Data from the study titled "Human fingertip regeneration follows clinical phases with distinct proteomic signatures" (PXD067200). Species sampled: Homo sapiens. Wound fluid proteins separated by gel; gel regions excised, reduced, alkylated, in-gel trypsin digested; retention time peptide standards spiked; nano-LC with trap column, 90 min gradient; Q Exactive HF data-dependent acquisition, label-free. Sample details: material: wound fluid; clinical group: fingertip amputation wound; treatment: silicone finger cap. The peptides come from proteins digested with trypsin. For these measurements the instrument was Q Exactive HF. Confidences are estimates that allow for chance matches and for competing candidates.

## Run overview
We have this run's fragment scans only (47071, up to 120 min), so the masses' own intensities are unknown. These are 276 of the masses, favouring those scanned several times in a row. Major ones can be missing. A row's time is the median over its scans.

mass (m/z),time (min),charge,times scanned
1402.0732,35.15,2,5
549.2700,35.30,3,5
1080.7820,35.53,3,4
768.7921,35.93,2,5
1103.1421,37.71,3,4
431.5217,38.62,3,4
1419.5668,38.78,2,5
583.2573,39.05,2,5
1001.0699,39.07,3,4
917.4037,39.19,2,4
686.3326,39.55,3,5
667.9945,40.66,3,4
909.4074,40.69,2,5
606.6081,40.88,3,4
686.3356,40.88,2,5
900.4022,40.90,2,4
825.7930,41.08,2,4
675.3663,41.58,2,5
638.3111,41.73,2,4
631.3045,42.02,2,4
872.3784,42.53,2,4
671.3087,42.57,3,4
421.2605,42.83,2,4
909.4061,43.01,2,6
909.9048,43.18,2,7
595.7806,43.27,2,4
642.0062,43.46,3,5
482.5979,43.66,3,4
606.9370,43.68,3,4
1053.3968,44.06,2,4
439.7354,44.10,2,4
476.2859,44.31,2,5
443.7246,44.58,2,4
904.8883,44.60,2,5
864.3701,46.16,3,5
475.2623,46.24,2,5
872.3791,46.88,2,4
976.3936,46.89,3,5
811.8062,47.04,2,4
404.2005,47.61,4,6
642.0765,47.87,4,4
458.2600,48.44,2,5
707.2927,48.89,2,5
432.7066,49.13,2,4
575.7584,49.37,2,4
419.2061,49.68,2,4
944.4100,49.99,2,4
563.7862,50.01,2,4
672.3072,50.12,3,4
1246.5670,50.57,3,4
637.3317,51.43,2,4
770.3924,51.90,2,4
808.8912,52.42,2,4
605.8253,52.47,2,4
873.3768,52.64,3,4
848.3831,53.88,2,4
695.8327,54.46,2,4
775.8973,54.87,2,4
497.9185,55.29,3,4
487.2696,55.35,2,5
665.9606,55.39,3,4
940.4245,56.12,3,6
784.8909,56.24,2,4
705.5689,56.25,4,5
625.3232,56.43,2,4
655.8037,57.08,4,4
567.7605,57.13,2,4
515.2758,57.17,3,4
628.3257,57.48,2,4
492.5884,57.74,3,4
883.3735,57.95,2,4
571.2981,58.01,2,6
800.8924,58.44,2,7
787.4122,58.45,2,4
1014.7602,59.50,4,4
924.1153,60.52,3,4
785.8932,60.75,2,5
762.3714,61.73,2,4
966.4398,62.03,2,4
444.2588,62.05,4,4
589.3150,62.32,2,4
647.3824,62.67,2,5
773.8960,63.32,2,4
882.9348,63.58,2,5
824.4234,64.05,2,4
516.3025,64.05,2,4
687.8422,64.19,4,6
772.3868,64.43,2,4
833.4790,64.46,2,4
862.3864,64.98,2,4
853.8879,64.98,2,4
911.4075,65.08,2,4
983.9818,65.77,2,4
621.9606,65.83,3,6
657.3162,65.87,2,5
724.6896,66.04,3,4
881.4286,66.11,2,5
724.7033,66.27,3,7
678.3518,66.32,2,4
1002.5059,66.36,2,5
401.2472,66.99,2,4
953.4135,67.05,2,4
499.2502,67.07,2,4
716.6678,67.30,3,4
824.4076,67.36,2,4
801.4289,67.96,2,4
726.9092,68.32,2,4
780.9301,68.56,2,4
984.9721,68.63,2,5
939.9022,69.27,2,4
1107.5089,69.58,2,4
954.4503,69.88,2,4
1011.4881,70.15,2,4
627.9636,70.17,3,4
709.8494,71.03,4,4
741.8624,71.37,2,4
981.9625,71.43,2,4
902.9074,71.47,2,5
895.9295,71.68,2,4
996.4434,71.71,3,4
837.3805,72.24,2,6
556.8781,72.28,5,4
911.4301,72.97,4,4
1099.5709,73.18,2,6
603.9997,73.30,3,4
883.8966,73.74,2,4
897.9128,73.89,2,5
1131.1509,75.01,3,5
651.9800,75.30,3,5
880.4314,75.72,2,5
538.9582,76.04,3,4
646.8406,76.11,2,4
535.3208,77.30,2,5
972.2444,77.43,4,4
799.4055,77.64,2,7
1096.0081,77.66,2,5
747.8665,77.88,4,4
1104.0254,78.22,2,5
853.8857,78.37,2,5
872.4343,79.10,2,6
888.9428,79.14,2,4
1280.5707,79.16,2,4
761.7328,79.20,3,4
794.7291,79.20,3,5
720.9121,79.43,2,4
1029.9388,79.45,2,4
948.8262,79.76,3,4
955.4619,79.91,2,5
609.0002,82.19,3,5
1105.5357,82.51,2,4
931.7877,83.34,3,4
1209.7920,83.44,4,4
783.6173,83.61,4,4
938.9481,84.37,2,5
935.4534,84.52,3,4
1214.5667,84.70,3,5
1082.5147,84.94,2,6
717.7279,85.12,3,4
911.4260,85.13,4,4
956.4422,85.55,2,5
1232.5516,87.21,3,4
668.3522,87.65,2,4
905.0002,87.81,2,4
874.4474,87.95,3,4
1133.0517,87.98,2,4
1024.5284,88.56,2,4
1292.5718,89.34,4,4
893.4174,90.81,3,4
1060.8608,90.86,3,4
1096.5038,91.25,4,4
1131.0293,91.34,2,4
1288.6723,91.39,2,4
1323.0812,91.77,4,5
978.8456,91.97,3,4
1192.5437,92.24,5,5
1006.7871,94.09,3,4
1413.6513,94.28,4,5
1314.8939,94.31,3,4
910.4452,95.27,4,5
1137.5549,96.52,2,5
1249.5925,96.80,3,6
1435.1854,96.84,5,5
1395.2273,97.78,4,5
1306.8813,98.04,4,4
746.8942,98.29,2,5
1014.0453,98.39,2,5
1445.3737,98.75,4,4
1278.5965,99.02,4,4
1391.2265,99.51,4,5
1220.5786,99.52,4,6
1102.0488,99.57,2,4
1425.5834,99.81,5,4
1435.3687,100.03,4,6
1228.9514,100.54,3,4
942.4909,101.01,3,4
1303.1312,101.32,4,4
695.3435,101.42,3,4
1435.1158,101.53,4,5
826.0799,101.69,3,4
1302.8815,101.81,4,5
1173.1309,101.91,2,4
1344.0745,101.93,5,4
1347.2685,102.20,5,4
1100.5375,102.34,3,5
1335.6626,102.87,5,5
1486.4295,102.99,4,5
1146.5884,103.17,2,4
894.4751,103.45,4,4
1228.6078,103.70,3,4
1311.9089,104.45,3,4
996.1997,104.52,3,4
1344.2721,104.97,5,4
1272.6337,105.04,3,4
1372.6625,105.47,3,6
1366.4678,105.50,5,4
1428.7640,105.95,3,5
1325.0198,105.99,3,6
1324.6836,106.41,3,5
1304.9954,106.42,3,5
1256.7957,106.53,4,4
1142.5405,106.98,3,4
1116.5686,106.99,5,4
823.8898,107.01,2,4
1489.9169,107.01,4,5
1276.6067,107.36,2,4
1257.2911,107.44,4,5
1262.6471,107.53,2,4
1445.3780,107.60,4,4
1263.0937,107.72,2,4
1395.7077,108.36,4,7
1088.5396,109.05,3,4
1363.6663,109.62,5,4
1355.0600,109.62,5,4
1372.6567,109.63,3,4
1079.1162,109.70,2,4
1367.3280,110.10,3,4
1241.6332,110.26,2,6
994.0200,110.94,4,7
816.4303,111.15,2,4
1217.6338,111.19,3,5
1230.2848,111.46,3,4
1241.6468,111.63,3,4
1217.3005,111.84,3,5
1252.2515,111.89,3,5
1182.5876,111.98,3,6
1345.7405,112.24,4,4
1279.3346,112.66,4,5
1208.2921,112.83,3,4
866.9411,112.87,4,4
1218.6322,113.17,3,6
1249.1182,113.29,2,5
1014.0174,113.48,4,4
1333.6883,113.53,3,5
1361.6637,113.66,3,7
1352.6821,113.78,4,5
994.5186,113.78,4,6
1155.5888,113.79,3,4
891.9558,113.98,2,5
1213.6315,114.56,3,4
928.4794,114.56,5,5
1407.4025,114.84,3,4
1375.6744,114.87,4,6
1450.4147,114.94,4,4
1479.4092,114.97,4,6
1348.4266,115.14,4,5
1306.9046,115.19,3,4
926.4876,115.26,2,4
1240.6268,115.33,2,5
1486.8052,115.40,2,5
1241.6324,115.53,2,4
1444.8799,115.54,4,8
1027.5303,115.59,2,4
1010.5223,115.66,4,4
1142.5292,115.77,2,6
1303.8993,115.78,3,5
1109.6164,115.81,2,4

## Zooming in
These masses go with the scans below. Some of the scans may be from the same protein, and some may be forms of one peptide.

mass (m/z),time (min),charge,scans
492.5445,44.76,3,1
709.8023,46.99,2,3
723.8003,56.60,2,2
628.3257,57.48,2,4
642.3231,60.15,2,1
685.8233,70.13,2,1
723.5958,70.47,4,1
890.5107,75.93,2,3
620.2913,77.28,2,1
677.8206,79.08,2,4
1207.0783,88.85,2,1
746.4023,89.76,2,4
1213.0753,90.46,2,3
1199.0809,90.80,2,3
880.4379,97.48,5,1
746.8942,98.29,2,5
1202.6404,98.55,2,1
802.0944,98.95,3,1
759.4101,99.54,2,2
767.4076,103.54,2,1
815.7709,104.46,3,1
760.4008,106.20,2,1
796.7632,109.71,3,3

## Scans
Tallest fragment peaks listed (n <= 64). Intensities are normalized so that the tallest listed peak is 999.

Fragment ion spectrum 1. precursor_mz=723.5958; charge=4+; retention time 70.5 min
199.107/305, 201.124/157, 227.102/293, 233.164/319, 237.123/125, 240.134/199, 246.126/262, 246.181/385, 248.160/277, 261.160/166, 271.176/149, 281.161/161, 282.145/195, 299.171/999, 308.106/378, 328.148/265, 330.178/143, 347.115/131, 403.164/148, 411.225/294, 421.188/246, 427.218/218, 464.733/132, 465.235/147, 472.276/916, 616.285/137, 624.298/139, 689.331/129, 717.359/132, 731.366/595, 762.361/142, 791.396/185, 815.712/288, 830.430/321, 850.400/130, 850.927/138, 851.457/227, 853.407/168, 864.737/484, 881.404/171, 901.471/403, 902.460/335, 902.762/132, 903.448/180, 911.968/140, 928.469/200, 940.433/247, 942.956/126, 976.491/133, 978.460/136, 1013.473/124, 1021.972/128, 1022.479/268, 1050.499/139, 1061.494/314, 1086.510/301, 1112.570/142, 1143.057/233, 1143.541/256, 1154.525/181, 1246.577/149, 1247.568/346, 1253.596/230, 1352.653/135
Ranking:
* NALFC[Carbamidomethyl]LESAWK[Acetyl]TAQEGDHGSHVYTK (0.35)
From: Alpha-2-macroglobulin (A2M, P01023), if the peptide is right
Interpreted peaks: y(2) +TK at 248.160, y(3) +Y at 411.225, y(7) at 791.396, y(8) +H at 928.469, y(8)(2+) at 464.733, y(15)(2+) at 850.400, y(18)(2+) +SAW at 1022.479, y(20)(2+) +LE at 1143.541, y(23)(3+) +LFC[Carbamidomethyl] at 902.762, b(3) +NAL at 299.171, y(6)-NH3 at 717.359, y(18)-H2O(2+) at 1013.473, b(3)-H2O at 281.161, b(3)-NH3 at 282.145, a(3) at 271.176, internal C[Carbamidomethyl]LE at 403.164, internal LFC[Carbamidomethyl] at 421.188, y(8)(2+) iso1 at 465.235

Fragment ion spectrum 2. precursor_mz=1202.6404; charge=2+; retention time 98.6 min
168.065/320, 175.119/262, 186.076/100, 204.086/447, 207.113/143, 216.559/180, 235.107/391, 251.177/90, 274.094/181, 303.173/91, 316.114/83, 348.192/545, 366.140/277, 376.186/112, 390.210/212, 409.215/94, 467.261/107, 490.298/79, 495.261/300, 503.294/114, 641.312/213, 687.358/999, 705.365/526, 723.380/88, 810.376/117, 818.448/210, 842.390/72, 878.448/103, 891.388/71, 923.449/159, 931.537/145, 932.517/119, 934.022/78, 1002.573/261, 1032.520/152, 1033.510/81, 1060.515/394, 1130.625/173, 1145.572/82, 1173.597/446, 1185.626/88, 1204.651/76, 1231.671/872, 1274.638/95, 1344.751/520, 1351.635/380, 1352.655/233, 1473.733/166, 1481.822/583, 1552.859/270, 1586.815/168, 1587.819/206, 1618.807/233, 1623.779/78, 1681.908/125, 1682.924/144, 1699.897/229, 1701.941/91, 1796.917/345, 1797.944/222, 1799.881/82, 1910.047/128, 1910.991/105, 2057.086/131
Ranking:
* AYIFIDEAHITQALIW[Oxidation]LSQR (0.90)
From: Alpha-2-macroglobulin (A2M, P01023)
Interpreted peaks: y(1) +R at 175.119, y(2) +Q at 303.173, y(3) +S at 390.210, y(4) +L at 503.294, y(5) +W[Oxidation] at 705.365, y(6) +I at 818.448, y(7) +L at 931.537, y(8) +A at 1002.573, y(9) +Q at 1130.625, y(10) +T at 1231.671, y(11) +I at 1344.751, y(12) +H at 1481.822, y(13) +A at 1552.859, y(14) +E at 1681.908, y(15) +D at 1796.917, y(17) +FI at 2057.086, b(2) +AY at 235.107, b(3) +I at 348.192, b(4) +F at 495.261, b(6) +ID at 723.380, b(8) +EA at 923.449, b(9) +H at 1060.515, b(10) +I at 1173.597, b(11) +T at 1274.638, b(13) +QA at 1473.733, b(14) +L at 1586.815, b(15) +I at 1699.897, y(5)-H2O at 687.358, a(2) at 207.113, a(4) at 467.261, a(9) at 1032.520, internal DEA at 316.114, internal FID at 376.186, b(14) iso1 at 1587.819, y(14) iso1 at 1682.924

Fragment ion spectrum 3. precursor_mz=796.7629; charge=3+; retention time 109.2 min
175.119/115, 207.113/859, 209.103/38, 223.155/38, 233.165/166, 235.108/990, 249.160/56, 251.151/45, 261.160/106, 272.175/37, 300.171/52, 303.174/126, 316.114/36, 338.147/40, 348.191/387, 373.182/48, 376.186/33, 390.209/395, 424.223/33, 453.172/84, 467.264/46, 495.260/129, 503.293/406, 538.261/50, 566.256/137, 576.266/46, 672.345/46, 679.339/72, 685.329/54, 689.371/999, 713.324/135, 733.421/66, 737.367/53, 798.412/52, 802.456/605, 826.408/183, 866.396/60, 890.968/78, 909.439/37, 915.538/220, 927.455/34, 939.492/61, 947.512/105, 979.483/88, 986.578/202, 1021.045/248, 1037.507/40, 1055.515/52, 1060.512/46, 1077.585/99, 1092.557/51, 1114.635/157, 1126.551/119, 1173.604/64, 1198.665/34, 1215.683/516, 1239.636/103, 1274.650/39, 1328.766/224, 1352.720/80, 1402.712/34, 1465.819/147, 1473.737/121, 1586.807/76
Relative to scan 2, this peptide measures about 16.00 Da lighter. Shared peaks include that scan's b(9), b(11), b(13), b(14), y(1), y(2), y(3) and y(4). Moved by the same mass: that scan's y(5) to 689.371, y(6) to 802.456, y(7) to 915.538, y(8) to 986.578, y(9) to 1114.635.
Ranking:
* AYIFIDEAHITQALIWLSQR (0.99)
From: Alpha-2-macroglobulin (A2M, P01023)
Interpreted peaks: y(1) +R at 175.119, y(2) +Q at 303.174, y(3) +S at 390.209, y(4) +L at 503.293, y(5) +W at 689.371, y(6) +I at 802.456, y(7) +L at 915.538, y(8) +A at 986.578, y(9) +Q at 1114.635, y(10) +T at 1215.683, y(11) +I at 1328.766, y(12) +H at 1465.819, y(12)(2+) at 733.421, y(15)(2+) +DEA at 890.968, y(16)(2+) +I at 947.512, y(17)(2+) +F at 1021.045, y(18)(2+) +I at 1077.585, b(2) +AY at 235.108, b(3) +I at 348.191, b(4) +F at 495.260, b(9) at 1060.512, b(11) +IT at 1274.650, b(13) +QA at 1473.737, b(13)(2+) at 737.367, b(14) +L at 1586.807, y(3)-NH3 at 373.182, y(5)-NH3 at 672.345, y(10)-NH3 at 1198.665, a(2) at 207.113, a(4) at 467.264, internal AH at 209.103, internal HI-CO at 223.155, internal IF-CO at 233.165, internal HI at 251.151, internal IF at 261.160, internal IW-CO at 272.175, internal IW at 300.171, internal DEA at 316.114, internal EAH at 338.147, internal FID at 376.186, internal YIF at 424.223, internal DEAH at 453.172

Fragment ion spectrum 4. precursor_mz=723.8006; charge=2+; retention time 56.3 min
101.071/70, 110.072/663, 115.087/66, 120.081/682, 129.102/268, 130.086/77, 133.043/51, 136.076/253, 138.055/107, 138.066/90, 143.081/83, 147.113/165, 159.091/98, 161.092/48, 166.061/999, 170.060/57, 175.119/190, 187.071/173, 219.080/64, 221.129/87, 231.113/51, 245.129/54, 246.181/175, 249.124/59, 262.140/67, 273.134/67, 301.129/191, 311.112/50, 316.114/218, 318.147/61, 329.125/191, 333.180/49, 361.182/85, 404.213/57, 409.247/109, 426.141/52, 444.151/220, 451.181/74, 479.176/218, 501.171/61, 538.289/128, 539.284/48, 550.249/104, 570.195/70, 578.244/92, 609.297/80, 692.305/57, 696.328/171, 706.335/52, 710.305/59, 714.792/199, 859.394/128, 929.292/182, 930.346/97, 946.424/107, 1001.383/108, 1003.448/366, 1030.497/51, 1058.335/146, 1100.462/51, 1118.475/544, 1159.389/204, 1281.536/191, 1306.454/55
Ranking:
* [Formyl]-HYDGSYSTFGER (0.90)
From: Alpha-2-macroglobulin (A2M, P01023)
Interpreted peaks: y(1) +R at 175.119, y(3) +GE at 361.182, y(5) +TF at 609.297, y(6) +S at 696.328, y(7) +Y at 859.394, y(8) +S at 946.424, y(9) +G at 1003.448, y(10) +D at 1118.475, y(11) +Y at 1281.536, b(1) +[Formyl]-H at 166.061, b(2) +Y at 329.125, b(3) +D at 444.151, b(4) +G at 501.171, y(10)-H2O at 1100.462, b(2)-H2O at 311.112, b(3)-H2O at 426.141, b(5)-H2O at 570.195, a(1) at 138.066, a(2) at 301.129, precursor-H2O(2+) at 714.792, internal GE at 187.071, internal TF-CO at 221.129, internal TF-H2O at 231.113, internal TF at 249.124, immonium H at 110.072, immonium F at 120.081, immonium Y at 136.076

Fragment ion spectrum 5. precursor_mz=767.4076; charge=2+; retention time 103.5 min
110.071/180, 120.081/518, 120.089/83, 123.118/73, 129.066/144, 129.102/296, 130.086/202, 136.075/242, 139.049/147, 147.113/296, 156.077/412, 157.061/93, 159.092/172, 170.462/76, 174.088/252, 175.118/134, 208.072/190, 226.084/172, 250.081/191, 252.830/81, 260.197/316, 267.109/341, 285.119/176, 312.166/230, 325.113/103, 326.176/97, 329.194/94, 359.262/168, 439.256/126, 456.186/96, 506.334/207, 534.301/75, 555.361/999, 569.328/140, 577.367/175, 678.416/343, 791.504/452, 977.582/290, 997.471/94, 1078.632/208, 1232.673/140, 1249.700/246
Ranking:
* [Acetyl]-NQGNTWLTAFVLK (0.90)
From: Alpha-2-macroglobulin (A2M, P01023) (or a close relative)
Interpreted peaks: y(1) +K at 147.113, y(2) +L at 260.197, y(3) +V at 359.262, y(4) +F at 506.334, y(5) +A at 577.367, y(6) +T at 678.416, y(7) +L at 791.504, y(8) +W at 977.582, y(9) +T at 1078.632, y(11) +GN at 1249.700, b(1) +[Acetyl]-N at 157.061, b(2) +Q at 285.119, b(4) +GN at 456.186, y(1)-H2O at 129.102, y(1)-NH3 at 130.086, y(11)-NH3 at 1232.673, b(2)-H2O at 267.109, b(3)-NH3 at 325.113, a(1) at 129.066, immonium F at 120.081, immonium W at 159.092

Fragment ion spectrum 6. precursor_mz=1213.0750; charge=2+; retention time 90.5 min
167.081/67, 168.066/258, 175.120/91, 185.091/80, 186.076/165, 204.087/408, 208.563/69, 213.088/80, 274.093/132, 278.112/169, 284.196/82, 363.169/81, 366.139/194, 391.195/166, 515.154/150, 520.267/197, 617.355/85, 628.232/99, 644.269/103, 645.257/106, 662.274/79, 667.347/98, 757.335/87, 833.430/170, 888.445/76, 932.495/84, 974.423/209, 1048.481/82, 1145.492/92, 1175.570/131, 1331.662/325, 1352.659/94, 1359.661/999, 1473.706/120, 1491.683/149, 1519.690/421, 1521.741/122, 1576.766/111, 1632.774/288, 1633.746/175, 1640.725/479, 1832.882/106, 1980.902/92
Ranking:
* ETTFNSLLC[Carbamidomethyl]PSGGEVSEELS[Formyl]LK (0.35)
From: Alpha-2-macroglobulin (A2M, P01023), if the peptide is right
Interpreted peaks: y(5) at 617.355, y(7) +SE at 833.430, y(8) +V at 932.495, y(11) +GGE at 1175.570, y(13) +PS at 1359.661, y(14) +C[Carbamidomethyl] at 1519.690, y(15) +L at 1632.774, y(17) +SL at 1832.882, b(2)-H2O at 213.088, b(6)-H2O at 662.274, b(8)-H2O at 888.445, b(9)-H2O at 1048.481

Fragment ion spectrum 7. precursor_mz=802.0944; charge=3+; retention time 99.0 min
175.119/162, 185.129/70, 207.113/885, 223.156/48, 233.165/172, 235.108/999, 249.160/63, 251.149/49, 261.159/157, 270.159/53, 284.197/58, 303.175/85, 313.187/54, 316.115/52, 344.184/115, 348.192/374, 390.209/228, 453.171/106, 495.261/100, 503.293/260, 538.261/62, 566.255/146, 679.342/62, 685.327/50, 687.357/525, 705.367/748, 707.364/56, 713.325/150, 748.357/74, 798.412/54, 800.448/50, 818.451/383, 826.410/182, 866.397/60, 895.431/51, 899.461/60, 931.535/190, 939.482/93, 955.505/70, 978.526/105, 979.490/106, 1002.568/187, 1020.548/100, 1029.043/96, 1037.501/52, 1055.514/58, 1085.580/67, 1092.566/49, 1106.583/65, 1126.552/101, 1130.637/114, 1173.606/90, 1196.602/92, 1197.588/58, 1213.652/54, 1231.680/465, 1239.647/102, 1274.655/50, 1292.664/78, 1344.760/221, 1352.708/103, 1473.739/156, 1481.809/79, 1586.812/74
The same neutral mass as scan 2, at another charge and at about the same time. Shared peaks include that scan's y(5), y(6), y(7), y(8), y(9), y(10), y(11) and y(12).
Ranking:
* AYIFIDEAHITQALIW[Oxidation]LSQR (0.75)
From: Alpha-2-macroglobulin (A2M, P01023), if the peptide is right
Interpreted peaks: y(1) +R at 175.119, y(2) +Q at 303.175, y(3) +S at 390.209, y(4) +L at 503.293, y(5) +W[Oxidation] at 705.367, y(6) +I at 818.451, y(7) +L at 931.535, y(8) +A at 1002.568, y(9) +Q at 1130.637, y(10) +T at 1231.680, y(11) +I at 1344.760, y(12) +H at 1481.809, y(16)(2+) at 955.505, y(17)(2+) +F at 1029.043, y(18)(2+) +I at 1085.580, b(2) +AY at 235.108, b(3) +I at 348.192, b(4) +F at 495.261, b(10) at 1173.606, b(11) +T at 1274.655, b(13) +QA at 1473.739, b(14) +L at 1586.812, y(5)-H2O at 687.357, y(5)-H2O(2+) at 344.184, y(6)-H2O at 800.448, b(19)-H2O(2+) at 1106.583, a(2) at 207.113, internal AL at 185.129, internal HI-CO at 223.156, internal IF-CO at 233.165, internal HI at 251.149, internal IF at 261.159, internal QAL at 313.187, internal DEA at 316.115, internal DEAH at 453.171

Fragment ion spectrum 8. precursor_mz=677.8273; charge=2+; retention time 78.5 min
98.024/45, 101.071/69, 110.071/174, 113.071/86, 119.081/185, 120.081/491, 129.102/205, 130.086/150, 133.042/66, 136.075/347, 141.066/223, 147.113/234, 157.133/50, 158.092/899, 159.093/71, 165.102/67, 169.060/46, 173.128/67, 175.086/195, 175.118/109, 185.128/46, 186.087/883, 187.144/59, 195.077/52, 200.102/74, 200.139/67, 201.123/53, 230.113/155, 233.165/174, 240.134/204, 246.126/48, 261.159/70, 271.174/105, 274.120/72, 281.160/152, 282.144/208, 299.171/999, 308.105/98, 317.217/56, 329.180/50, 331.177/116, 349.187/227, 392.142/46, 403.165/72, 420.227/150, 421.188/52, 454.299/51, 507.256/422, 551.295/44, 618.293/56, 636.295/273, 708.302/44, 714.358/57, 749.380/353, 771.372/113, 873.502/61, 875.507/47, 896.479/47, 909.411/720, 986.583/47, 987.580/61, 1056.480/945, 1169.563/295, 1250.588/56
Ranking:
* NALFC[Carbamidomethyl]LESAW[Oxidation]K (0.90)
From: Alpha-2-macroglobulin (A2M, P01023)
Interpreted peaks: y(1) +K at 147.113, y(2) +W[Oxidation] at 349.187, y(3) +A at 420.227, y(4) +S at 507.256, y(5) +E at 636.295, y(6) +L at 749.380, y(7) +C[Carbamidomethyl] at 909.411, y(8) +F at 1056.480, y(9) +L at 1169.563, b(2) +NA at 186.087, b(3) +L at 299.171, y(1)-H2O at 129.102, y(1)-NH3 at 130.086, y(2)-H2O at 331.177, y(5)-H2O at 618.293, b(2)-NH3 at 169.060, b(3)-H2O at 281.160, b(3)-NH3 at 282.144, a(2) at 158.092, a(3) at 271.174, internal AL-CO at 157.133, internal AL at 185.128, internal LF-CO at 233.165, internal C[Carbamidomethyl]L-CO at 246.126, internal LF at 261.159, internal C[Carbamidomethyl]L at 274.120, internal FC[Carbamidomethyl] at 308.105, internal C[Carbamidomethyl]LE at 403.165, internal LFC[Carbamidomethyl] at 421.188, immonium F at 120.081, immonium C(cam) at 133.042, immonium W at 159.093

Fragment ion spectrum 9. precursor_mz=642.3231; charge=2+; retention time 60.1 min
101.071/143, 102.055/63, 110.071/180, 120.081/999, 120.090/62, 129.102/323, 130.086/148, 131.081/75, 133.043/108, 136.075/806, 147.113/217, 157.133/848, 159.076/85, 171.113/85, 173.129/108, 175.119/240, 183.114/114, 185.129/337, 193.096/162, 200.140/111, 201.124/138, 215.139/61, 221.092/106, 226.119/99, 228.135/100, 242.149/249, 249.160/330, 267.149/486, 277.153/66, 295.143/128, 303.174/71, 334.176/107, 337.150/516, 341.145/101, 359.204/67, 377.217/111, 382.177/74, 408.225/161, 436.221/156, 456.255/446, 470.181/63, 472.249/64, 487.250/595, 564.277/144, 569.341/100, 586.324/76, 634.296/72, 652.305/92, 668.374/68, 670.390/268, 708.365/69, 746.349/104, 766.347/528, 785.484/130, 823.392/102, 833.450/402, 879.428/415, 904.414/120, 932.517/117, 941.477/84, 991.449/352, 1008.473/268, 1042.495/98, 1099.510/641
Ranking:
* AIGYLNT[Formyl]GYQR (0.85)
From: Alpha-2-macroglobulin (A2M, P01023)
Interpreted peaks: y(1) +R at 175.119, y(2) +Q at 303.174, y(5) +T[Formyl]GY at 652.305, y(6) +N at 766.347, y(7) +L at 879.428, y(8) +Y at 1042.495, y(9) +G at 1099.510, b(2) +AI at 185.129, b(3) +G at 242.149, y(5)-H2O at 634.296, a(2) at 157.133, internal IGY at 334.176, immonium Q at 101.071, immonium Y at 136.075

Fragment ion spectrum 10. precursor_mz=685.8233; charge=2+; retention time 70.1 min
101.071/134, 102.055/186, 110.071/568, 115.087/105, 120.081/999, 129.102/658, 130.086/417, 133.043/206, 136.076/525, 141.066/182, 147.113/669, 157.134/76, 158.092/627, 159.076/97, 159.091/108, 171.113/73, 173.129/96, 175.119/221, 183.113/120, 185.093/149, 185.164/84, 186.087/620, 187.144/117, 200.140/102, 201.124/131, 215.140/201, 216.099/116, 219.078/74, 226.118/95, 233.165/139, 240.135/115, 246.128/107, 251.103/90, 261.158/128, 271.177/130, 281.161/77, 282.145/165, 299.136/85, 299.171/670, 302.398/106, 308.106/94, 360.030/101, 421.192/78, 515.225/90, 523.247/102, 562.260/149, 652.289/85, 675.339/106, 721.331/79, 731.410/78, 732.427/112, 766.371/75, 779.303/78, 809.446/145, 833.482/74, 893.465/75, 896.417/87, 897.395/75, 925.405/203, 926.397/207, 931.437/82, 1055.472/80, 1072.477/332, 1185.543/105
Relative to scan 8, the neutral mass is about 15.99 Da heavier. Shared peaks include that scan's b(2), b(3) and y(1). Shifted by that mass: scan 8's y(4) to 523.247, y(5) to 652.289, y(7) to 925.405, y(8) to 1072.477, y(9) to 1185.543.
Ranking:
* NALFC[Carbamidomethyl]LESAW[Dioxidation]K (0.85)
From: Alpha-2-macroglobulin (A2M, P01023)
Interpreted peaks: y(1) +K at 147.113, y(4) +SAW[Dioxidation] at 523.247, y(5) +E at 652.289, y(7) +C[Carbamidomethyl]L at 925.405, y(8) +F at 1072.477, y(9) +L at 1185.543, b(2) +NA at 186.087, b(3) +L at 299.171, y(1)-H2O at 129.102, y(1)-NH3 at 130.086, b(3)-H2O at 281.161, b(3)-NH3 at 282.145, a(2) at 158.092, a(3) at 271.177, internal SA-H2O at 141.066, internal SA at 159.076, internal LF-CO at 233.165, internal LF at 261.158, internal FC[Carbamidomethyl] at 308.106, internal LFC[Carbamidomethyl] at 421.192, immonium E at 102.055, immonium F at 120.081, immonium C(cam) at 133.043, immonium W at 159.091

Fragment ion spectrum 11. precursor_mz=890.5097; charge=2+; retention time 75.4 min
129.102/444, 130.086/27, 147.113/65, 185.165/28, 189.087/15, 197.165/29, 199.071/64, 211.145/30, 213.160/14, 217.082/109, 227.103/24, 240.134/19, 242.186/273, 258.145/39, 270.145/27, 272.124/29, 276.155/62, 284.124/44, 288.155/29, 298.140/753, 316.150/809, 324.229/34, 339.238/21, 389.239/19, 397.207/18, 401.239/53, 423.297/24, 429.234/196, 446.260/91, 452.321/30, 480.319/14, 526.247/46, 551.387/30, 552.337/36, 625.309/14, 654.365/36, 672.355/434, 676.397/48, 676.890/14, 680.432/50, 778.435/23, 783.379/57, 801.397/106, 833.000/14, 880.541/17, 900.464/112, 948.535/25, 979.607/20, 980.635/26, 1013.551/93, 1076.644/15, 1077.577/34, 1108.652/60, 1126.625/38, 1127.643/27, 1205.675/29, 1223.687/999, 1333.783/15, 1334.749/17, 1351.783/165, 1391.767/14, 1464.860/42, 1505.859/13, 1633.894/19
Ranking:
* DTVIKPLLVEPEGLEK (0.99)
From: Alpha-2-macroglobulin (A2M, P01023)
Interpreted peaks: y(1) +K at 147.113, y(2) +E at 276.155, y(3) +L at 389.239, y(4) +G at 446.260, y(6) +PE at 672.355, y(7) +E at 801.397, y(8) +V at 900.464, y(9) +L at 1013.551, y(10) +L at 1126.625, y(11) +P at 1223.687, y(12) +K at 1351.783, y(12)(2+) at 676.397, y(13) +I at 1464.860, y(15)(2+) +TV at 833.000, b(2) +DT at 217.082, b(3) +V at 316.150, b(4) +I at 429.234, b(8) at 880.541, b(9) +V at 979.607, b(10) +E at 1108.652, b(12) +PE at 1334.749, b(13) +G at 1391.767, b(15) +LE at 1633.894, y(1)-H2O at 129.102, y(1)-NH3 at 130.086, y(2)-H2O at 258.145, y(7)-H2O at 783.379, y(11)-H2O at 1205.675, y(12)-H2O at 1333.783, b(2)-H2O at 199.071, b(3)-H2O at 298.140, a(2) at 189.087, a(3) at 288.155, a(4) at 401.239, internal VI-CO at 185.165, internal PL at 211.145, internal VI at 213.160, internal EP at 227.103, internal IK at 242.186, internal PEG at 284.124, internal PLL at 324.229, internal IKP at 339.238, internal PEGL at 397.207, internal PLLV at 423.297, internal IKPL at 452.321, internal PEGLE at 526.247, internal PLLVE at 552.337

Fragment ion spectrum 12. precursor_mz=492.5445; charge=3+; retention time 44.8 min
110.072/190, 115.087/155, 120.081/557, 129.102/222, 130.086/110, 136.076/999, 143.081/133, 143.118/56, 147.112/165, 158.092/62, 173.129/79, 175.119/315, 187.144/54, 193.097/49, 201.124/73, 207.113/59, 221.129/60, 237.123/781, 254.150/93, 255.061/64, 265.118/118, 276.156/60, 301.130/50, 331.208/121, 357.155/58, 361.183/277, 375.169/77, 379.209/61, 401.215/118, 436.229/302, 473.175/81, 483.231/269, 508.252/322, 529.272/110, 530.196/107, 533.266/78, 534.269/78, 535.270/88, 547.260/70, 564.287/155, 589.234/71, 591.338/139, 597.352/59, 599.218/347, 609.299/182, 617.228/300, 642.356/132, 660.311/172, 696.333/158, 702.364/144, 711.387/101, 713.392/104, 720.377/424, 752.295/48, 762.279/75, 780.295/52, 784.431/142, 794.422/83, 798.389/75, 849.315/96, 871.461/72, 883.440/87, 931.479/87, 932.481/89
Relative to scan 4, the neutral mass is about 29.03 Da heavier. Shared peaks include that scan's y(1), y(3), y(5) and y(6). Moved by the same mass: that scan's b(3) to 473.175, b(4) to 530.196.
Ranking:
* HYD[Carbamidomethyl]GSYSTFGER (0.55)
* H[Carbamidomethyl]YDGSYSTFGER (0.15)
* [Carbamidomethyl]-HYDGSYSTFGER (0.05)
Positional isomers that this scan does not fully resolve.
From: Alpha-2-macroglobulin (A2M, P01023), if the peptide is right
Interpreted peaks under the best match: y(1) +R at 175.119, y(3) +GE at 361.183, y(4) +F at 508.252, y(5) +T at 609.299, y(6) +S at 696.333, b(2) +HY at 301.130, b(3) +D[Carbamidomethyl] at 473.175, b(4) +G at 530.196, b(5) +S at 617.228, b(6) +Y at 780.295, y(1)-NH3 at 158.092, b(5)-H2O at 599.218, b(6)-H2O at 762.279, b(7)-H2O at 849.315, a(5) at 589.234, a(6) at 752.295, immonium H at 110.072, immonium F at 120.081, immonium Y at 136.076

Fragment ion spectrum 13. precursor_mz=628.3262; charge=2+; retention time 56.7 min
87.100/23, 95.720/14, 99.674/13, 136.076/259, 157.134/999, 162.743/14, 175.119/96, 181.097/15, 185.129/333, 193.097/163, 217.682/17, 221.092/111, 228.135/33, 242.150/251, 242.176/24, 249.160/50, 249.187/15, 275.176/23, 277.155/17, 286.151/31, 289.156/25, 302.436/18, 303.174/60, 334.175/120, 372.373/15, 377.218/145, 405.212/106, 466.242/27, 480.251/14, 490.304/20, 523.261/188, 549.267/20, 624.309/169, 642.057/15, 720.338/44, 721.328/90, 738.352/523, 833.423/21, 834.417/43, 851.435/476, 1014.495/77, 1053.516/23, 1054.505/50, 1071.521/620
Relative to scan 9, this peptide measures about 27.99 Da lighter. The peaks in common include scan 9's b(2), b(3), y(1) and y(2). Shifted by that mass: scan 9's y(5) to 624.309, y(6) to 738.352, y(7) to 851.435, y(8) to 1014.495, y(9) to 1071.521.
Ranking:
* AIGYLNTGYQR (0.99)
From: Alpha-2-macroglobulin (A2M, P01023)
Interpreted peaks: y(1) +R at 175.119, y(2) +Q at 303.174, y(3) +Y at 466.242, y(4) +G at 523.261, y(5) +T at 624.309, y(6) +N at 738.352, y(7) +L at 851.435, y(8) +Y at 1014.495, y(9) +G at 1071.521, b(2) +AI at 185.129, b(3) +G at 242.150, b(4) +Y at 405.212, y(2)-NH3 at 286.151, y(6)-H2O at 720.338, y(6)-NH3 at 721.328, y(7)-H2O at 833.423, y(7)-NH3 at 834.417, y(9)-H2O at 1053.516, y(9)-NH3 at 1054.505, a(2) at 157.134, a(4) at 377.218, internal GY-CO at 193.097, internal GY at 221.092, internal LN at 228.135, internal YL-CO at 249.160, internal YL at 277.155, internal IGY at 334.175, immonium Y at 136.076

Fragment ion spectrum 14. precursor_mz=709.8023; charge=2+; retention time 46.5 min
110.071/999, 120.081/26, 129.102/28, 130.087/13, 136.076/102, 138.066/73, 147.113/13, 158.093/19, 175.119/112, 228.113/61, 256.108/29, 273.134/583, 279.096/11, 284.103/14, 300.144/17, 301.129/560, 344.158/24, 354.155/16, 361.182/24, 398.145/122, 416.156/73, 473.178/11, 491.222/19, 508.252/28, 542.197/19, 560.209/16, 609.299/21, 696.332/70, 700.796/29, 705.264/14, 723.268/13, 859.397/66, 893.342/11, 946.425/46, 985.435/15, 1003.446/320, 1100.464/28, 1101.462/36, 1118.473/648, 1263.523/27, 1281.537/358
Relative to scan 4, this peptide measures about 28.00 Da lighter. Shared peaks include scan 4's y(3), y(5), y(6), y(7), y(8), y(9), y(10) and y(11). Shifted by that mass: that scan's b(2) to 301.129, b(3) to 416.156, b(4) to 473.178.
Ranking:
* HYDGSYSTFGER (0.99)
From: Alpha-2-macroglobulin (A2M, P01023)
Interpreted peaks: y(1) +R at 175.119, y(3) +GE at 361.182, y(4) +F at 508.252, y(5) +T at 609.299, y(6) +S at 696.332, y(7) +Y at 859.397, y(8) +S at 946.425, y(9) +G at 1003.446, y(10) +D at 1118.473, y(11) +Y at 1281.537, b(2) +HY at 301.129, b(3) +D at 416.156, b(4) +G at 473.178, b(5) +S at 560.209, b(6) +Y at 723.268, y(1)-NH3 at 158.093, y(3)-NH3 at 344.158, y(4)-NH3 at 491.222, y(9)-H2O at 985.435, y(10)-H2O at 1100.464, y(11)-H2O at 1263.523, b(3)-H2O at 398.145, b(5)-H2O at 542.197, b(6)-H2O at 705.264, b(8)-H2O at 893.342, a(2) at 273.134, precursor-H2O(2+) at 700.796, internal YD at 279.096, immonium H at 110.071, immonium F at 120.081, immonium Y at 136.076, y(10)-H2O iso1 at 1101.462

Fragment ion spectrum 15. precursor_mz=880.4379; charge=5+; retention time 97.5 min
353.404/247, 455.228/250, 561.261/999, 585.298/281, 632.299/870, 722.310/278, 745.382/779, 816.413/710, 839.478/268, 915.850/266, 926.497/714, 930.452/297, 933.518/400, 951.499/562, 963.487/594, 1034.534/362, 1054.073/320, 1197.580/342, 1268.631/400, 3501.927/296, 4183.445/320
Ranking:
* NALFC[Carbamidomethyl]LESAWKTAQEGDHGSHVYTKALLAYAFALAGNQDK as its M+2 isotope (0.55)
From: Alpha-2-macroglobulin (A2M, P01023), if the peptide is right
Interpreted peaks: y(5) at 561.261, y(6) +A at 632.299, y(7) +L at 745.382, y(8) +A at 816.413, y(9) +F at 963.487, y(10) +A at 1034.534, y(11) +Y at 1197.580, y(12) +A at 1268.631

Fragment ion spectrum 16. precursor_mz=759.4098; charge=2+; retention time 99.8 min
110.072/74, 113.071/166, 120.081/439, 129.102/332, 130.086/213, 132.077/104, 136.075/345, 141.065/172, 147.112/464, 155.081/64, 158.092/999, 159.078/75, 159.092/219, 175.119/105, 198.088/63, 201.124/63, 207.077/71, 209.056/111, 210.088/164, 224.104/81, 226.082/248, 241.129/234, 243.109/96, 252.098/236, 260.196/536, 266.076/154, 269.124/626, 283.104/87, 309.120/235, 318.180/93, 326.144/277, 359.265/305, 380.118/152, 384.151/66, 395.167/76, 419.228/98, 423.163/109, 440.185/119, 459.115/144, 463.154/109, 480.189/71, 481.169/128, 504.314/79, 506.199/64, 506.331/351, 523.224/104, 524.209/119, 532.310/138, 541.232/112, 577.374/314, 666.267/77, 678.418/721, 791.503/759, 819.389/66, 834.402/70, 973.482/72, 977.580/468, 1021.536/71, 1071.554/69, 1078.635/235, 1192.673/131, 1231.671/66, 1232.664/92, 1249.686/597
Ranking:
* [Delta:H(2)C(2)]-NQGNTWLTAFVLK (0.50)
From: Alpha-2-macroglobulin (A2M, P01023) (or a close relative), if the peptide is right
Interpreted peaks: y(1) +K at 147.112, y(2) +L at 260.196, y(3) +V at 359.265, y(4) +F at 506.331, y(5) +A at 577.374, y(6) +T at 678.418, y(7) +L at 791.503, y(8) +W at 977.580, y(9) +T at 1078.635, y(10) +N at 1192.673, y(11) +G at 1249.686, b(1) +[Delta:H(2)C(2)]-N at 141.065, b(2) +Q at 269.124, b(3) +G at 326.144, b(4) +N at 440.185, b(5) +T at 541.232, y(1)-H2O at 129.102, y(1)-NH3 at 130.086, y(11)-H2O at 1231.671, y(11)-NH3 at 1232.664, b(2)-NH3 at 252.098, b(3)-NH3 at 309.120, b(4)-NH3 at 423.163, b(5)-H2O at 523.224, b(5)-NH3 at 524.209, a(1) at 113.071, a(2) at 241.129, internal AFV at 318.180, internal TAFV at 419.228, immonium F at 120.081, immonium W at 159.092

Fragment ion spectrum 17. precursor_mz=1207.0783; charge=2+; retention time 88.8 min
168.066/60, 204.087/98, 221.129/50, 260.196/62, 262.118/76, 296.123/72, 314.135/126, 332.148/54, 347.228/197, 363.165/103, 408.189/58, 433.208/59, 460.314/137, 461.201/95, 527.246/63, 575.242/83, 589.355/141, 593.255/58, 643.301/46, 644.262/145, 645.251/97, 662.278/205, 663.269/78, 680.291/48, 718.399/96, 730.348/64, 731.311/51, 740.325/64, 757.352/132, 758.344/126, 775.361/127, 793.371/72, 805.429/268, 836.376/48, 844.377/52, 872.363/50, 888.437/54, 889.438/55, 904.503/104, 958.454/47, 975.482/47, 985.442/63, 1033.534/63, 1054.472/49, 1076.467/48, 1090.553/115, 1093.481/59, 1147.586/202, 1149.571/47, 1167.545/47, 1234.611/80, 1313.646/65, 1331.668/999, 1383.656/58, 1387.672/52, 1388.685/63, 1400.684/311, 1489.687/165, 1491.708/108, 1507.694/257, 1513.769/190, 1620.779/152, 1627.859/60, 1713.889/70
Ranking:
* ETTFNSLLC[Carbamidomethyl]P[Oxidation]SGGEVSEELSLK (0.65)
From: Alpha-2-macroglobulin (A2M, P01023), if the peptide is right
Interpreted peaks: y(2) +LK at 260.196, y(3) +S at 347.228, y(4) +L at 460.314, y(5) +E at 589.355, y(6) +E at 718.399, y(7) +S at 805.429, y(8) +V at 904.503, y(9) +E at 1033.534, y(10) +G at 1090.553, y(11) +G at 1147.586, y(12) +S at 1234.611, y(14) +C[Carbamidomethyl]P[Oxidation] at 1507.694, y(15) +L at 1620.779, b(3) +ETT at 332.148, b(5) +FN at 593.255, b(6) +S at 680.291, b(7) +L at 793.371, y(14)-H2O at 1489.687, b(3)-H2O at 314.135, b(4)-H2O at 461.201, b(5)-H2O at 575.242, b(6)-H2O at 662.278, b(6)-NH3 at 663.269, b(7)-H2O at 775.361, b(8)-H2O at 888.437, b(8)-NH3 at 889.438, internal FN at 262.118, internal TFN at 363.165

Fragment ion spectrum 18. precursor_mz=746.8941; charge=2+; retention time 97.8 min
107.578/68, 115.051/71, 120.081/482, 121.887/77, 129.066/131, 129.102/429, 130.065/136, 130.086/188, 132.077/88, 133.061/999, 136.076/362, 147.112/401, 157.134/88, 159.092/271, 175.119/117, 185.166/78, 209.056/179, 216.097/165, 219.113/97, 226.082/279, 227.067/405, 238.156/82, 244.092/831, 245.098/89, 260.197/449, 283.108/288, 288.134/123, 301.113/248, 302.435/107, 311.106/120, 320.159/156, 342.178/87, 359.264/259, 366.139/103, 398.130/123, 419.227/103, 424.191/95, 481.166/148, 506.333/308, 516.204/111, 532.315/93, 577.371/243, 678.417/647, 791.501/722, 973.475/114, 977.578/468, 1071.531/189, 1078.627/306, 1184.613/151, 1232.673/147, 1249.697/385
Relative to scan 5, the neutral mass is about 41.03 Da lighter. The peaks in common include that scan's y(3), y(4), y(5), y(6), y(7), y(8), y(9) and y(11). Moved by the same mass: that scan's b(2) to 244.092.
Ranking:
* N[Deamidated]QGNTWLTAFVLK (0.80)
* NQ[Deamidated]GNTWLTAFVLK (0.20)
Positional isomers that this scan does not fully resolve.
From: Alpha-2-macroglobulin (A2M, P01023) (or a close relative)
Interpreted peaks under the best match: y(1) +K at 147.112, y(2) +L at 260.197, y(3) +V at 359.264, y(4) +F at 506.333, y(5) +A at 577.371, y(6) +T at 678.417, y(7) +L at 791.501, y(8) +W at 977.578, y(9) +T at 1078.627, y(11) +GN at 1249.697, b(2) +N[Deamidated]Q at 244.092, b(3) +G at 301.113, b(5) +NT at 516.204, y(1)-H2O at 129.102, y(1)-NH3 at 130.086, y(11)-NH3 at 1232.673, b(2)-H2O at 226.082, b(2)-NH3 at 227.067, b(4)-NH3 at 398.130, a(2) at 216.097, internal AF at 219.113, internal TW at 288.134, internal TAF at 320.159, internal TAFV at 419.227, immonium F at 120.081, immonium W at 159.092

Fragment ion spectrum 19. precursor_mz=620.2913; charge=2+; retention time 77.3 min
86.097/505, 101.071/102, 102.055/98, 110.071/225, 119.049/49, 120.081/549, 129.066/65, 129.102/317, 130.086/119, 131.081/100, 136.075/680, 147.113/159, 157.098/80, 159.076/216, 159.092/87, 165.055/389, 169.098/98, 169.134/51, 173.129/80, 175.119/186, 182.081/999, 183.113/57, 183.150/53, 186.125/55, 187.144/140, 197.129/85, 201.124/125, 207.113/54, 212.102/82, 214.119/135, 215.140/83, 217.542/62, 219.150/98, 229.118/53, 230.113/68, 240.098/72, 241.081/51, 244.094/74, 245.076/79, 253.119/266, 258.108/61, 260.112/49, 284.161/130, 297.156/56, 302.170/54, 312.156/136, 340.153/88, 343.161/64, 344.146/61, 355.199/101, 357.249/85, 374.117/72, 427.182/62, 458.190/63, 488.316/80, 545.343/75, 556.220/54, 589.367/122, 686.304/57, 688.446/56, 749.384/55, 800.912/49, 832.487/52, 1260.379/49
Ranking:
* GGVEDEVTLSAY (0.99)
From: Alpha-2-macroglobulin (A2M, P01023)
Interpreted peaks: y(1) +Y at 182.081, y(2) +A at 253.119, y(3) +S at 340.153, b(3) +GGV at 214.119, b(4) +E at 343.161, b(5) +D at 458.190, b(7) +EV at 686.304, a(3) at 186.125, internal TLS-H2O at 284.161, internal TLS at 302.170, internal VED at 344.146, immonium L/I at 86.097, immonium E at 102.055, immonium Y at 136.075

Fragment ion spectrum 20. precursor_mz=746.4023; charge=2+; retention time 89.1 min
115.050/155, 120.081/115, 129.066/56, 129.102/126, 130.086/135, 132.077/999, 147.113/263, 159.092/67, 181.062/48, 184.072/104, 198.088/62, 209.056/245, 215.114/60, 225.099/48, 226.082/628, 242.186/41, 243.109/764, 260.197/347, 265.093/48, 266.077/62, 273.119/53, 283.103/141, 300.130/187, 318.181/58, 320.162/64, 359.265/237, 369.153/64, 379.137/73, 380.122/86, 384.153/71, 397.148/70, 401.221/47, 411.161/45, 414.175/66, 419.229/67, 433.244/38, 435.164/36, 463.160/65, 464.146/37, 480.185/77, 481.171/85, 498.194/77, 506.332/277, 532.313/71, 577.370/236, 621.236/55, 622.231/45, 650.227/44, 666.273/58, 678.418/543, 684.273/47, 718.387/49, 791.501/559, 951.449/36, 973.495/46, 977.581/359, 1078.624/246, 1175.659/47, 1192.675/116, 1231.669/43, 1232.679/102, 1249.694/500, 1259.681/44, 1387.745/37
Compared with scan 5, the neutral mass is about 42.01 Da lighter. Recurring here: scan 5's y(3), y(4), y(5), y(6), y(7), y(8), y(9) and y(11). Moved by the same mass: scan 5's b(2) to 243.109, b(4) to 414.175.
Ranking:
* NQGNTWLTAFVLK (0.99)
From: Alpha-2-macroglobulin (A2M, P01023) (or a close relative)
Interpreted peaks: y(1) +K at 147.113, y(2) +L at 260.197, y(3) +V at 359.265, y(4) +F at 506.332, y(5) +A at 577.370, y(6) +T at 678.418, y(7) +L at 791.501, y(8) +W at 977.581, y(9) +T at 1078.624, y(10) +N at 1192.675, y(11) +G at 1249.694, b(2) +NQ at 243.109, b(3) +G at 300.130, b(4) +N at 414.175, y(1)-H2O at 129.102, y(1)-NH3 at 130.086, y(2)-H2O at 242.186, b(2)-H2O at 225.099, b(2)-NH3 at 226.082, b(3)-NH3 at 283.103, b(4)-NH3 at 397.148, b(5)-NH3 at 498.194, b(6)-NH3 at 684.273, a(2) at 215.114, internal GNT at 273.119, internal AFV at 318.181, internal TAF at 320.162, internal TWL at 401.221, internal TAFV at 419.229, internal LTAF at 433.244, immonium F at 120.081, immonium W at 159.092

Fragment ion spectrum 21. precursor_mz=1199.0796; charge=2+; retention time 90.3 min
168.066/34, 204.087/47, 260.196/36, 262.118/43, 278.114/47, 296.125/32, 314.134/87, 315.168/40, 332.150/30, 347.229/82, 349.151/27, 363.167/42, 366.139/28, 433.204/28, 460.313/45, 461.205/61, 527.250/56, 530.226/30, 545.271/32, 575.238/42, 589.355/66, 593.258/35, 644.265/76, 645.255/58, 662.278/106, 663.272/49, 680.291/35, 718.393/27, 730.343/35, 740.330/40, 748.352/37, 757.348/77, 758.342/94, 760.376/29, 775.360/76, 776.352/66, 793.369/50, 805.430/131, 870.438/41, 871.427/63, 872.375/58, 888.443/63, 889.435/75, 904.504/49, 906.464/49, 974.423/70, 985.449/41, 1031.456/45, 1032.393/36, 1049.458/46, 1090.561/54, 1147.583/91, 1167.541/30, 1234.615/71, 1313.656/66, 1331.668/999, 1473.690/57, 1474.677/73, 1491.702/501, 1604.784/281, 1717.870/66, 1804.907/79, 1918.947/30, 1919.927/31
Ranking:
* ETTFNSLLC[Carbamidomethyl]PSGGEVSEELSLK (0.99)
From: Alpha-2-macroglobulin (A2M, P01023)
Interpreted peaks: y(2) +LK at 260.196, y(3) +S at 347.229, y(4) +L at 460.313, y(5) +E at 589.355, y(6) +E at 718.393, y(7) +S at 805.430, y(8) +V at 904.504, y(10) +GE at 1090.561, y(11) +G at 1147.583, y(12) +S at 1234.615, y(13) +P at 1331.668, y(14) +C[Carbamidomethyl] at 1491.702, y(15) +L at 1604.784, y(16) +L at 1717.870, y(17) +S at 1804.907, y(18) +N at 1918.947, b(3) +ETT at 332.150, b(5) +FN at 593.258, b(6) +S at 680.291, b(7) +L at 793.369, b(8) +L at 906.464, y(13)-H2O at 1313.656, y(14)-H2O at 1473.690, y(14)-NH3 at 1474.677, b(3)-H2O at 314.134, b(4)-H2O at 461.205, b(5)-H2O at 575.238, b(6)-H2O at 662.278, b(7)-H2O at 775.360, b(7)-NH3 at 776.352, b(8)-H2O at 888.443, b(8)-NH3 at 889.435, b(9)-NH3 at 1049.458, internal FN at 262.118, internal NSL at 315.168, internal FNS at 349.151, internal TFN at 363.167, internal PSGGEV at 527.250

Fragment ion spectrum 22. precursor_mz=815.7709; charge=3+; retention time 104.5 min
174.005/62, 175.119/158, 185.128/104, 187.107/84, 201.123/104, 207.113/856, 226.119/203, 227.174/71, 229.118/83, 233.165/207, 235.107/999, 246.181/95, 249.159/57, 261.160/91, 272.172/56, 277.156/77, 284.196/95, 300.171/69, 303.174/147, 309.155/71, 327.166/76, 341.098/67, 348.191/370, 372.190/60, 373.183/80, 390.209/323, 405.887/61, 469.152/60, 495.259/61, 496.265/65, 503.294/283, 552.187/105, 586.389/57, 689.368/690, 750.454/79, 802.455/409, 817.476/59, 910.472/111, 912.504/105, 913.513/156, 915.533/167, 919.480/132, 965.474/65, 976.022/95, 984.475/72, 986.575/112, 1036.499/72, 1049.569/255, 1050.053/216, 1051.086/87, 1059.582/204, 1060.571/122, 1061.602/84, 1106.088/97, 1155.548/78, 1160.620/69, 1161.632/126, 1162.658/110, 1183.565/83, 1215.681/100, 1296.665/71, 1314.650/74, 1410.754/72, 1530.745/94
Compared with scan 3, this peptide measures about 57.02 Da heavier. The peaks in common include that scan's y(2), y(3), y(4), y(5), y(6), y(7), y(8) and y(10). Shifted by that mass, divided by the ion's charge: scan 3's b(13) to 1530.745, y(15)(2+) to 919.480, y(16)(2+) to 976.022, y(18)(2+) to 1106.088.
Ranking:
* AYIFIDEAH[Carbamidomethyl]ITQALIWLSQR (0.55)
* AYIFIDE[Carbamidomethyl]AHITQALIWLSQR (0.10)
* AYIFID[Carbamidomethyl]EAHITQALIWLSQR (0.10)
Positional isomers that this scan does not fully resolve.
From: Alpha-2-macroglobulin (A2M, P01023), if the peptide is right
Interpreted peaks under the best match: y(1) +R at 175.119, y(2) +Q at 303.174, y(3) +S at 390.209, y(4) +L at 503.294, y(5) +W at 689.368, y(6) +I at 802.455, y(7) +L at 915.533, y(8) +A at 986.575, y(10) +TQ at 1215.681, y(15)(2+) at 919.480, y(16)(2+) +I at 976.022, y(18)(2+) +IF at 1106.088, b(2) +AY at 235.107, b(3) +I at 348.191, b(4) +F at 495.259, b(13) at 1530.745, y(3)-NH3 at 373.183, y(15)-H2O(2+) at 910.472, a(2) at 207.113, internal AL at 185.128, internal LS at 201.123, internal LI at 227.174, internal ID at 229.118, internal IF-CO at 233.165, internal YI-CO at 249.159, internal IF at 261.160, internal YI at 277.156, internal IW at 300.171

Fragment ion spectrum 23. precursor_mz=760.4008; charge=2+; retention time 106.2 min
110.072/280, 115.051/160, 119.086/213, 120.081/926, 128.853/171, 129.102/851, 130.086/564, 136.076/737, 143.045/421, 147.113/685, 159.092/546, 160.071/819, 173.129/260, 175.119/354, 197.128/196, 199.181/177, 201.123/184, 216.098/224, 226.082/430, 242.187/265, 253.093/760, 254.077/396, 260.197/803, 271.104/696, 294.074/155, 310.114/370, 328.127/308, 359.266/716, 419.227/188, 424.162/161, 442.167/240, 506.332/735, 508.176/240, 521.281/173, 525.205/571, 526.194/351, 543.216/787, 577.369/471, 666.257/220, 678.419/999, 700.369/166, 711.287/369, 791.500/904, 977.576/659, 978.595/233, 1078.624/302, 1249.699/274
Compared with scan 20, this peptide measures about 28.00 Da heavier. The peaks in common include that scan's y(3), y(4), y(5), y(6), y(7), y(8), y(9) and y(11). Moved by the same mass: that scan's b(2) to 271.104, b(3) to 328.127, b(4) to 442.167.
Ranking:
* [Formyl]-NQGNTWLTAFVLK (0.90)
From: Alpha-2-macroglobulin (A2M, P01023) (or a close relative)
Interpreted peaks: y(1) +K at 147.113, y(2) +L at 260.197, y(3) +V at 359.266, y(4) +F at 506.332, y(5) +A at 577.369, y(6) +T at 678.419, y(7) +L at 791.500, y(8) +W at 977.576, y(9) +T at 1078.624, y(11) +GN at 1249.699, b(1) +[Formyl]-N at 143.045, b(2) +Q at 271.104, b(3) +G at 328.127, b(4) +N at 442.167, b(5) +T at 543.216, y(1)-H2O at 129.102, y(1)-NH3 at 130.086, y(2)-H2O at 242.187, b(2)-H2O at 253.093, b(2)-NH3 at 254.077, b(3)-H2O at 310.114, b(4)-H2O at 424.162, b(5)-H2O at 525.205, b(5)-NH3 at 526.194, b(6)-H2O at 711.287, a(1) at 115.051, internal NT at 216.098, internal TAFV at 419.227, immonium F at 120.081, immonium W at 159.092

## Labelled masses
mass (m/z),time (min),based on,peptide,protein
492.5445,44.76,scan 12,HYD[Carbamidomethyl]GSYSTFGER (uncertain),"A2M, if the peptide is right"
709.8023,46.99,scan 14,HYDGSYSTFGER,A2M
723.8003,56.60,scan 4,[Formyl]-HYDGSYSTFGER,A2M
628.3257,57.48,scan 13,AIGYLNTGYQR,A2M
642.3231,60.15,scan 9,AIGYLNT[Formyl]GYQR,A2M
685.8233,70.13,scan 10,NALFC[Carbamidomethyl]LESAW[Dioxidation]K,A2M
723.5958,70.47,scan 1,NALFC[Carbamidomethyl]LESAWK[Acetyl]TAQEGDHGSHVYTK (only a guess),"A2M, if the peptide is right"
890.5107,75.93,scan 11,DTVIKPLLVEPEGLEK,A2M
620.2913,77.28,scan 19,GGVEDEVTLSAY,A2M
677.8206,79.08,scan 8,NALFC[Carbamidomethyl]LESAW[Oxidation]K,A2M
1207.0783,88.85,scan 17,ETTFNSLLC[Carbamidomethyl]P[Oxidation]SGGEVSEELSLK (uncertain),"A2M, if the peptide is right"
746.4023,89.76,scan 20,NQGNTWLTAFVLK,A2M (or a close relative)
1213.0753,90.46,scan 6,ETTFNSLLC[Carbamidomethyl]PSGGEVSEELS[Formyl]LK (only a guess),"A2M, if the peptide is right"
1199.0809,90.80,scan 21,ETTFNSLLC[Carbamidomethyl]PSGGEVSEELSLK,A2M
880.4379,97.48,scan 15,NALFC[Carbamidomethyl]LESAWKTAQEGDHGSHVYTKALLAYAFALAGNQDK as its M+2 isotope (uncertain),"A2M, if the peptide is right"
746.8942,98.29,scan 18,N[Deamidated]QGNTWLTAFVLK (site uncertain),A2M (or a close relative)
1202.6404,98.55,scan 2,AYIFIDEAHITQALIW[Oxidation]LSQR,A2M
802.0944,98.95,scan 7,AYIFIDEAHITQALIW[Oxidation]LSQR (uncertain),"A2M, if the peptide is right"
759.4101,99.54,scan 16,[Delta:H(2)C(2)]-NQGNTWLTAFVLK (only a guess),"A2M (or a close relative), if the peptide is right"
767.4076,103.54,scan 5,[Acetyl]-NQGNTWLTAFVLK,A2M (or a close relative)
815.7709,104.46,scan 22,AYIFIDEAH[Carbamidomethyl]ITQALIWLSQR (uncertain),"A2M, if the peptide is right"
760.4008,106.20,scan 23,[Formyl]-NQGNTWLTAFVLK,A2M (or a close relative)
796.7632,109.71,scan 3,AYIFIDEAHITQALIWLSQR,A2M

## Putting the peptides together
- Scans 2, 3, 4, 5, 8, 9, 10, 11, 13, 14, 18, 19, 20, 21 and 23: 8 peptides of Alpha-2-macroglobulin (A2M, P01023). These scans cover residues 897-934, 1004-1014, 1020-1031, 1035-1047, 1054-1073, 1093-1104 and 1123-1133 of its 1474 residues. 1 of the peptides could also come from a close relative. Scans 1, 6, 7, 12, 15, 16, 17 and 22 may belong here too.